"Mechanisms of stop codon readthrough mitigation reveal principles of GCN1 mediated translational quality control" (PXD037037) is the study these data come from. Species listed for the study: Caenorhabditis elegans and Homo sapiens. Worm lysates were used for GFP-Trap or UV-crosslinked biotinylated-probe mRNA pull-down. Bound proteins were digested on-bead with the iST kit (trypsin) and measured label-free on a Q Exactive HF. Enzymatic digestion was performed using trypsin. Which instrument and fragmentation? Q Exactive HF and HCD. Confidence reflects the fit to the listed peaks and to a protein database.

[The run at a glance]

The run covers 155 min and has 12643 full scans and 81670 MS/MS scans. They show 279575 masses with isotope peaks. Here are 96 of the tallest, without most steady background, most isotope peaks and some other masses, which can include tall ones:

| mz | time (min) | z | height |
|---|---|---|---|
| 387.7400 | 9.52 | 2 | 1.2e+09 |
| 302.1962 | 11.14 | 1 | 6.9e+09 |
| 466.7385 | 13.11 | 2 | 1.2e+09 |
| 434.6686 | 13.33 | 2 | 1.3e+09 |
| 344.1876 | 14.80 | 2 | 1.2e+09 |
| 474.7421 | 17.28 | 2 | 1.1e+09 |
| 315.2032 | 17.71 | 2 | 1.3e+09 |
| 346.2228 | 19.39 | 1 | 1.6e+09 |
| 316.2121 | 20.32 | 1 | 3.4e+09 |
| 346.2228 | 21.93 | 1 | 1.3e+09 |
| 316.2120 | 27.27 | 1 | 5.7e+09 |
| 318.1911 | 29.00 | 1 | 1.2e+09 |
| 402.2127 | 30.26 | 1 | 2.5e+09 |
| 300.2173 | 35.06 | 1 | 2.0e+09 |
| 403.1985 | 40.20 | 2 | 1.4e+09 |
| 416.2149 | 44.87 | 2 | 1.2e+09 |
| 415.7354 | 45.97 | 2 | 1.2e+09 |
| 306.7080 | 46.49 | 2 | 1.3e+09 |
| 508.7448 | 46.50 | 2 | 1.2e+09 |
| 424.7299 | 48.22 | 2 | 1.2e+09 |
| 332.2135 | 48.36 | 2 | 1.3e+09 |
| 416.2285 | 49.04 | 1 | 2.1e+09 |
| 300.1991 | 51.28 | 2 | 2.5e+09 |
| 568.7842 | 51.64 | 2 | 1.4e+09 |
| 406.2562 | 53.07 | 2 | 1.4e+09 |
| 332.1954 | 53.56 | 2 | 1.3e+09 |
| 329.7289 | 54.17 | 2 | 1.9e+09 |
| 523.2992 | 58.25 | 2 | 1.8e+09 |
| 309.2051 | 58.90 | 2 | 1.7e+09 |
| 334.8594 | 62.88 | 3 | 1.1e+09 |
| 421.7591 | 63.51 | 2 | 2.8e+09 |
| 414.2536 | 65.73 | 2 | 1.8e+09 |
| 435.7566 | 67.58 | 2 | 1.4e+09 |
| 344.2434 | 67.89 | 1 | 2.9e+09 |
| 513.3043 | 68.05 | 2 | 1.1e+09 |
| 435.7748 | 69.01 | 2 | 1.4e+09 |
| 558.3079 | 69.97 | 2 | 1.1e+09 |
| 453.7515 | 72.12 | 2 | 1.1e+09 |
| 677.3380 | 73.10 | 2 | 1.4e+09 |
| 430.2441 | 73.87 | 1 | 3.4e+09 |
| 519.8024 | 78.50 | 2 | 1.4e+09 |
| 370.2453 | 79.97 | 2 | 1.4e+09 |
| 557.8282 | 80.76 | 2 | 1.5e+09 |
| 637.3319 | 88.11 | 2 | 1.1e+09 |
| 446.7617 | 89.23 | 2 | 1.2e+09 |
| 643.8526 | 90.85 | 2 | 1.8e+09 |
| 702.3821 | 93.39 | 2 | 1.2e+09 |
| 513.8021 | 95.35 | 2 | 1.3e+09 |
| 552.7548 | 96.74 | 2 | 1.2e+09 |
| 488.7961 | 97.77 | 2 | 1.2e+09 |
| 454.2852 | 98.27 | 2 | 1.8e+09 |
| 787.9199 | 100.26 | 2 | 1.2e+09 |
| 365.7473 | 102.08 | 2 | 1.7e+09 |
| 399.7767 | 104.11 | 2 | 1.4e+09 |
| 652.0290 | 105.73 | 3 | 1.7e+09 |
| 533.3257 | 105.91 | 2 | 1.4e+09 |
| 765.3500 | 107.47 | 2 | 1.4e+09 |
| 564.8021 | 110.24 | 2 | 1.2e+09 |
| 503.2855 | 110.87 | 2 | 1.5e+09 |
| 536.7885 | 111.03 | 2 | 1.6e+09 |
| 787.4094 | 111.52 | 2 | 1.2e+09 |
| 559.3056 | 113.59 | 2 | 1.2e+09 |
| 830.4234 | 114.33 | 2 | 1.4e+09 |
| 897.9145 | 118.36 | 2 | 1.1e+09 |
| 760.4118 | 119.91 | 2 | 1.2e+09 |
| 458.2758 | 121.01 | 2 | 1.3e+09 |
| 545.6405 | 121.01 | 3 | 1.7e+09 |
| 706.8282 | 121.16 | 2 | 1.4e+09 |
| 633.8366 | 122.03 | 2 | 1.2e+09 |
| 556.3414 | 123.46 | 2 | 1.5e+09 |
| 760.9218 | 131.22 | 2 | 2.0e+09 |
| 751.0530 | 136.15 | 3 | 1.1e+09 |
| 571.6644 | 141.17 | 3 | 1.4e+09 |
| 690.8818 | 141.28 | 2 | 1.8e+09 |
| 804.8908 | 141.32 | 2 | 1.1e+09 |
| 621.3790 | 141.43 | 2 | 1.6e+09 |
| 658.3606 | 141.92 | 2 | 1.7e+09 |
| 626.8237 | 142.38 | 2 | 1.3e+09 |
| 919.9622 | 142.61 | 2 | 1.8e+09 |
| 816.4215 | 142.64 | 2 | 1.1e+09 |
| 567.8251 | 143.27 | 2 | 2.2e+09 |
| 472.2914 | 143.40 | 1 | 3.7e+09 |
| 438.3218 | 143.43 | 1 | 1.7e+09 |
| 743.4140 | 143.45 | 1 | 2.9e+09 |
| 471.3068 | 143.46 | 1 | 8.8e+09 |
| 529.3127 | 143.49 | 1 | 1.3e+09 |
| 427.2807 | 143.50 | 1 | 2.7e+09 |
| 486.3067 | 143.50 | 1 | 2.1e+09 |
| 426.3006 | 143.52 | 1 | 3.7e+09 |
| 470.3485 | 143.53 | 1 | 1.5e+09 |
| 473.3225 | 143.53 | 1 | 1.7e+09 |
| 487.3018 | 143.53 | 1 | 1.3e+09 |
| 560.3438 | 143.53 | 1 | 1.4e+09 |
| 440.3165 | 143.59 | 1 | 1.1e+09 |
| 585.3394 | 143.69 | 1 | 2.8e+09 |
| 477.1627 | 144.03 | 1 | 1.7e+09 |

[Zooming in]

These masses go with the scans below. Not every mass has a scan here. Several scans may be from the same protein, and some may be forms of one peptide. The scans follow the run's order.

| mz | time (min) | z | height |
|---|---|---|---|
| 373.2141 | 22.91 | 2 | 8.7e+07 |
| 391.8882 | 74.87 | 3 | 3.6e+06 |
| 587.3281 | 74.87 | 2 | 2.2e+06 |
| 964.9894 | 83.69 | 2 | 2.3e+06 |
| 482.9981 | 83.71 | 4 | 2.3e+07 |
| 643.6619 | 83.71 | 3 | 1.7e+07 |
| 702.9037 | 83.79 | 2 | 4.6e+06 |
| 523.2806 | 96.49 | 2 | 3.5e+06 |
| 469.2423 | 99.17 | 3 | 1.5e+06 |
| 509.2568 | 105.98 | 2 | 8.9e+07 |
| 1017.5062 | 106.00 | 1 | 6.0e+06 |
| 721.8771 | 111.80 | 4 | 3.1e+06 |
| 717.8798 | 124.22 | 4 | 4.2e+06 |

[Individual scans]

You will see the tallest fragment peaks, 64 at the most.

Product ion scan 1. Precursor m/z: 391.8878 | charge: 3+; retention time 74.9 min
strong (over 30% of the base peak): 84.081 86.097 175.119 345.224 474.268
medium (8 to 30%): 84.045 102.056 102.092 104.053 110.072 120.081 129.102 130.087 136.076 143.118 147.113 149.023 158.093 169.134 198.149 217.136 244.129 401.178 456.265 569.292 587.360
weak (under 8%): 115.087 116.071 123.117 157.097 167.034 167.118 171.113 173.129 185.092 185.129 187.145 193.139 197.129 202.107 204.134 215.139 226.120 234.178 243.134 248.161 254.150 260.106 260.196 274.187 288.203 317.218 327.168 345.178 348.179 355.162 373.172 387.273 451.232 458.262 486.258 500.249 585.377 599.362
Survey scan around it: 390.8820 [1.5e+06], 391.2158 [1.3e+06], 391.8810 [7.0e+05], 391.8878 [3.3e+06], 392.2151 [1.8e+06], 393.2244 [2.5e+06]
Marked peaks: immonium L/I at 86.10; y4 at 474.27; y1 at 175.12; y3 at 345.22; immonium K-NH3 at 84.08; immonium E at 102.06; immonium E-H2O at 84.05; y1-NH3 at 158.09; b5-H2O at 569.29; internal GI-CO at 143.12; b2 at 244.13; b3 at 373.17; internal LT-CO at 187.15; internal LT at 215.14; b4 at 486.26; b2-H2O at 226.12; internal LT-H2O at 197.13; y2 at 288.20; internal GI at 171.11; a4 at 458.26; a3 at 345.18; b3-H2O at 355.16; internal EL at 243.13
Candidate: KDELTLEGIR
Match probability: 99%
Source protein: Eukaryotic initiation factor 4A (inf-1, P27639)

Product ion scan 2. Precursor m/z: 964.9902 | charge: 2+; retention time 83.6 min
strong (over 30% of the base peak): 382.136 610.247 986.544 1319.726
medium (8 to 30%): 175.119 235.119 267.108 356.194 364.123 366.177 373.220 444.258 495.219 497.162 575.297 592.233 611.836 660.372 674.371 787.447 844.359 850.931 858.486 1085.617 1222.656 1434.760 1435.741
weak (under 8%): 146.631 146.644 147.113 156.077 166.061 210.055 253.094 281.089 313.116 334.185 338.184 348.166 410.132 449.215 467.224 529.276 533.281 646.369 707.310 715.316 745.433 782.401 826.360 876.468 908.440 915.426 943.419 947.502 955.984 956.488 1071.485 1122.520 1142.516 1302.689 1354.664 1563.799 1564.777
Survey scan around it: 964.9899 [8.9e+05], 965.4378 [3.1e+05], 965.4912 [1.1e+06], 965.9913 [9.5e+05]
Marked peaks: y12 at 1319.73; b5 at 610.25; y9 at 986.54; internal DHE at 382.14; y15^2 at 850.93; b3 at 366.18; y10 at 1085.62; y12^2 at 660.37; internal DHED at 497.16; y13 at 1434.76; internal PH at 235.12; y4 at 444.26; b4 at 495.22; y3 at 373.22; y8 at 858.49; y5 at 575.30; b5-H2O at 592.23; y6 at 674.37; y1 at 175.12; b7 at 844.36; internal HE at 267.11; y7 at 787.45; internal DHE-H2O at 364.12; y11^2 at 611.84; y3-NH3 at 356.19; y11 at 1222.66; b8 at 943.42; b3-H2O at 348.17; precursor-NH3^2 at 956.49; y14 at 1563.80; y16^2 at 908.44; internal DH at 253.09; a8 at 915.43; internal PHVQA at 533.28; b9 at 1071.49; precursor-H2O^2 at 955.98; a4 at 467.22; y12-NH3 at 1302.69; b10 at 1142.52; b12 at 1354.66; internal PHV at 334.19; y14^2 at 782.40; internal PHVQAL at 646.37; internal DPHV at 449.22; b6 at 707.31; a3 at 338.18; b7-H2O at 826.36
Candidate: IDHEDPHVQALVMAPTR
Match probability: 99%
Source protein: Eukaryotic initiation factor 4A (inf-1, P27639)

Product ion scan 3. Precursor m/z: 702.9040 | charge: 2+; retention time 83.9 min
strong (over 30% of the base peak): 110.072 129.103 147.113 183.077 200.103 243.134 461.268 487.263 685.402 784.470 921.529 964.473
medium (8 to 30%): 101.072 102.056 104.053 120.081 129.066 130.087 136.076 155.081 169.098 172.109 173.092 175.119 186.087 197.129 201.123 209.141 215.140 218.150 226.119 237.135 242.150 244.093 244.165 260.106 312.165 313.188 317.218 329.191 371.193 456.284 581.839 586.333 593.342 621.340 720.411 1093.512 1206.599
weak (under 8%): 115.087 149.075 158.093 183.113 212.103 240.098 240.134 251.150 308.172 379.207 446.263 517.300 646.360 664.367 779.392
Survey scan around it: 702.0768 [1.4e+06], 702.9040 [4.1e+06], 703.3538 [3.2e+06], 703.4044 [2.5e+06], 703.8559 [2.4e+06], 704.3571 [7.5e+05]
Marked peaks: y7 at 685.40; immonium H at 110.07; y8 at 784.47; y9 at 921.53; y9^2 at 461.27; y5 at 487.26; b2 at 243.13; a2 at 215.14; y6 at 586.33; y1 at 175.12; b4 at 371.19; y12^2 at 581.84; b6 at 621.34; internal HV at 237.14; immonium E at 102.06; internal HV-CO at 209.14; y3 at 329.19; b7 at 720.41; y3-NH3 at 312.17; internal AG at 129.07; a6 at 593.34; internal AG-CO at 101.07; internal AGI at 242.15; internal PG at 155.08; internal AGIH at 379.21; y13^2 at 646.36; internal GIH at 308.17; internal IH at 251.15; y1-NH3 at 158.09
Candidate: LEAGIHVVVGTPGR
Match probability: 99%
Source protein: Eukaryotic initiation factor 4A (inf-1, P27639)

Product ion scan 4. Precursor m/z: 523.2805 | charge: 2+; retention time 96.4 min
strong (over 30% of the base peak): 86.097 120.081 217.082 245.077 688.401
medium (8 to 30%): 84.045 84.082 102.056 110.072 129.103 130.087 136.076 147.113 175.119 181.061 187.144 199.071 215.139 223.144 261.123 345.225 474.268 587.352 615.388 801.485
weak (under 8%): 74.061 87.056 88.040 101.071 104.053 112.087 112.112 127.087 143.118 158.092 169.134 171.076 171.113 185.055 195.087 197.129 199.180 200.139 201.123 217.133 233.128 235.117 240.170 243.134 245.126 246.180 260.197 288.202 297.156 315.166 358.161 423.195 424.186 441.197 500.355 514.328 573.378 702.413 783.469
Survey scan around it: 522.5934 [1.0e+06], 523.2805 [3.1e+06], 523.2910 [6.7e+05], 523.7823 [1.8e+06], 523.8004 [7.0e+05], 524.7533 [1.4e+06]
Relative to scan 1, this peptide measures about 128.10 Da lighter. The peaks in common include scan 1's y1, y2, y3 and y4. Moved by the same mass: scan 1's b3 to 245.08 (b2 here), b4 to 358.16 (b3 here).
Marked peaks: immonium L/I at 86.10; b2 at 245.08; a2 at 217.08; y6 at 688.40; y1 at 175.12; y7 at 801.49; y5 at 587.35; y3 at 345.23; y4 at 474.27; internal LT-CO at 187.14; immonium E at 102.06; internal LT at 215.14; immonium E-H2O at 84.05; a1 at 88.04; internal LT-H2O at 197.13; internal GI-CO at 143.12; immonium T at 74.06; y1-NH3 at 158.09; internal GI at 171.11; b3 at 358.16; b4-H2O at 441.20; internal EL at 243.13; y7-H2O at 783.47; y2 at 288.20; immonium R-NH3 at 112.09
Candidate: DELTLEGIR
Match probability: 99%
Source protein: Eukaryotic initiation factor 4A (inf-1, P27639)

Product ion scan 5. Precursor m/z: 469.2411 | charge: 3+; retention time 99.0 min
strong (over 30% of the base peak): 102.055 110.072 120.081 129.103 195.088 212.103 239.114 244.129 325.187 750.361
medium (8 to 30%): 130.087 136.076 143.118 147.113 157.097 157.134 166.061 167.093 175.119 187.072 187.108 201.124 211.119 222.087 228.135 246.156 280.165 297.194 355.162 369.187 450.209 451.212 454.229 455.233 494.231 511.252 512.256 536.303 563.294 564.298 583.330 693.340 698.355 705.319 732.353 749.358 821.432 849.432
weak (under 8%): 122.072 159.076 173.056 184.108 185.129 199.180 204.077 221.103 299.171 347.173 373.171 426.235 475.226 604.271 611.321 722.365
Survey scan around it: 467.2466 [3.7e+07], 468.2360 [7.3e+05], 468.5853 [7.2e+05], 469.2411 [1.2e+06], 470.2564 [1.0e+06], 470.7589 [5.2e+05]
Marked peaks: a2 at 129.10; immonium F at 120.08; immonium E at 102.06; y6 at 705.32; y2 at 246.16; b2 at 157.10; y1 at 175.12; b3 at 228.14; y5 at 604.27; y4 at 475.23
Candidate: GVAINFVTENDAR
Match probability: 99%
Source protein: Eukaryotic initiation factor 4A (inf-1, P27639)

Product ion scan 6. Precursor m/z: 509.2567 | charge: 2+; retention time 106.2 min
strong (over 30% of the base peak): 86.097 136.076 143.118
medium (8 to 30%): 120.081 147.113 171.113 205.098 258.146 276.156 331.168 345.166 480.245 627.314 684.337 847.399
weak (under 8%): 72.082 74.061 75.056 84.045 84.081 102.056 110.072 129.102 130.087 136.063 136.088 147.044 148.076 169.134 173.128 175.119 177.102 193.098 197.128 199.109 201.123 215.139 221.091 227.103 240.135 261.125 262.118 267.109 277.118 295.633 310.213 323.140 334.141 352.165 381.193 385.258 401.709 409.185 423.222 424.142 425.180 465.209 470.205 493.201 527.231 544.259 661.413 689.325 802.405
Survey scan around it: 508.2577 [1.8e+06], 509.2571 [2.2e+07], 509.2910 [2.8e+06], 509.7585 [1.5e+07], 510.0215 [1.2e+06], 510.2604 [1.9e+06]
Marked peaks: a2 at 143.12; immonium Y at 136.08; immonium L/I at 86.10; y6 at 684.34; immonium F at 120.08; y7 at 847.40; b2 at 171.11; y4 at 480.25; y5 at 627.31; y2-H2O at 258.15; y1 at 147.11; y2 at 276.16; internal GF at 205.10; y3 at 423.22; y1-H2O at 129.10; internal GF-CO at 177.10; internal GFG at 262.12; internal YG at 221.09; y1-NH3 at 130.09; immonium E at 102.06; immonium K-NH3 at 84.08; internal YGFG at 425.18; immonium E-H2O at 84.05; internal GFE at 334.14; internal FGF at 352.17; internal FE at 277.12; internal YG-CO at 193.10; internal GFGF at 409.19
Candidate: GIYGFGFEK
Match probability: 99%
Source protein: Eukaryotic initiation factor 4A (inf-1, P27639)

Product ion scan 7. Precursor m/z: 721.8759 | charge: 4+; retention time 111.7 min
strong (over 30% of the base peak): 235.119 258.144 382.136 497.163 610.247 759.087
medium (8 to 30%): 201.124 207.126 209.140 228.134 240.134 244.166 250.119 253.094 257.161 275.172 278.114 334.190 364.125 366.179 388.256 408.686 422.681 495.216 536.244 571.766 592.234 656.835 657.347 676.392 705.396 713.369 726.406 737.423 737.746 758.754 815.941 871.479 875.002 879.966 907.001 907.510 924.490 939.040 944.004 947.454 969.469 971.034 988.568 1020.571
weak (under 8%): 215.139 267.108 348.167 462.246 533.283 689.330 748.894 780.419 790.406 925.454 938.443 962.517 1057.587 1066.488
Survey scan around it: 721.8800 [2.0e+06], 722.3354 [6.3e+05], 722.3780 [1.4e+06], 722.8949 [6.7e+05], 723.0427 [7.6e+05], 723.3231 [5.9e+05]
Marked peaks: b5 at 610.25; internal DHE at 382.14; y20^3 iso1 at 759.09; y2-NH3 at 258.14; internal DHED at 497.16; y20^3 at 758.75; y17^2 at 971.03; b3 at 366.18; y18^2 at 1020.57; b5-H2O at 592.23; b7^2 at 422.68; y2 at 275.17; y2-H2O at 257.16; b10^2 at 571.77; y16^2 iso1 at 907.51; internal DHE-H2O at 364.13; a2 at 201.12; y19^3 at 726.41; y16^2 at 907.00; y17-CH4SO^2 at 939.04; b4 at 495.22; y3 at 388.26; internal PHV at 334.19; b9^2 at 536.24; y15^2 at 871.48; y16-CH4SO^2 at 875.00; y18-CH4SO^2 at 988.57; internal PHVQA at 533.28; internal PHVQ at 462.25; y17-NH3^2 at 962.52; b3-H2O at 348.17
Candidate: IDHEDPHVQALVM[+15.9949]APTRELAQQIQK selected as M+1
Match probability: 85%
Source protein: Eukaryotic initiation factor 4A (inf-1, P27639)

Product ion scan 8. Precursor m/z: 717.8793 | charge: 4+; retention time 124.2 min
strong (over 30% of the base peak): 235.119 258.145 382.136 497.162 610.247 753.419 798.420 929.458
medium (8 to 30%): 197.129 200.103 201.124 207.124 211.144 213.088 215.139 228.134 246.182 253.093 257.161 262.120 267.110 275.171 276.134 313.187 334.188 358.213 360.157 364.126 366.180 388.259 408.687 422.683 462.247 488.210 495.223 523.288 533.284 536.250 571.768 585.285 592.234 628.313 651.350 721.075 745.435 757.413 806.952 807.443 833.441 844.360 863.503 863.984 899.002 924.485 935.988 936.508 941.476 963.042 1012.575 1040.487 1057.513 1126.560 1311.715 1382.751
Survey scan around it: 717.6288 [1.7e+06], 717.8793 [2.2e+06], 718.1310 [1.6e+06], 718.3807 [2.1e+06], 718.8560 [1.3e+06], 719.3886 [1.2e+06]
Marked peaks: b5 at 610.25; internal PH at 235.12; internal DHE at 382.14; y2-NH3 at 258.15; y20^3 at 753.42; internal DHED at 497.16; y14-NH3^2 at 798.42; y17^2 at 963.04; y18^2 at 1012.58; b7^2 at 422.68; y2 at 275.17; b3 at 366.18; b10^2 at 571.77; internal VQ at 228.13; y16^2 at 899.00; y14^2 at 806.95; y15^2 at 863.50; y19^3 at 721.08; y2-H2O at 257.16; b5-H2O at 592.23; internal DH at 253.09; y13^2 at 757.41; internal PH-CO at 207.12; internal PHV at 334.19; internal DP at 213.09; internal HE at 267.11; a2 at 201.12; b11^2 at 628.31; b7 at 844.36; y11 at 1311.72; b4 at 495.22; internal PHVQA at 533.28; internal PHVQ at 462.25; y6^2 at 358.21; internal QAL at 313.19; y12 at 1382.75; internal DHE-H2O at 364.13; internal QA at 200.10; y3 at 388.26; b9^2 at 536.25
Candidate: IDHEDPHVQALVMAPTRELAQQIQK selected as M+1
Match probability: 99%
Source protein: Eukaryotic initiation factor 4A (inf-1, P27639)

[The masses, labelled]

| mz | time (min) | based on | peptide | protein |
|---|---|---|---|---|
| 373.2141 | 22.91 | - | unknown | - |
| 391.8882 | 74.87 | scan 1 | KDELTLEGIR | inf-1 |
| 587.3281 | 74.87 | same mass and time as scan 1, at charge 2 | KDELTLEGIR | inf-1 |
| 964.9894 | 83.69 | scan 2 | IDHEDPHVQALVMAPTR | inf-1 |
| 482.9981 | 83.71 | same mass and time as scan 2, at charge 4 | IDHEDPHVQALVMAPTR | inf-1 |
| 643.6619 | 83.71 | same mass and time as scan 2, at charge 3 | IDHEDPHVQALVMAPTR | inf-1 |
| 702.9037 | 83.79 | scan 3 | LEAGIHVVVGTPGR | inf-1 |
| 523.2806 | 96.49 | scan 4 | DELTLEGIR | inf-1 |
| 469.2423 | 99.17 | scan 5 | GVAINFVTENDAR | inf-1 |
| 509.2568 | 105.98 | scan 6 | GIYGFGFEK | inf-1 |
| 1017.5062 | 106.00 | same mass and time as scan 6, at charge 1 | GIYGFGFEK | inf-1 |
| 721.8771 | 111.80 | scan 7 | IDHEDPHVQALVM[+15.9949]APTRELAQQIQK selected as M+1 | inf-1 |
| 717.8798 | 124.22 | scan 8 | IDHEDPHVQALVMAPTRELAQQIQK selected as M+1 | inf-1 |

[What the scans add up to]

- Scans 1, 2, 3, 4, 5, 6, 7 and 8: 7 peptides of Eukaryotic initiation factor 4A (inf-1, P27639). These scans cover residues 43-51, 91-115, 144-157, 234-243 and 366-378 of its 402 residues.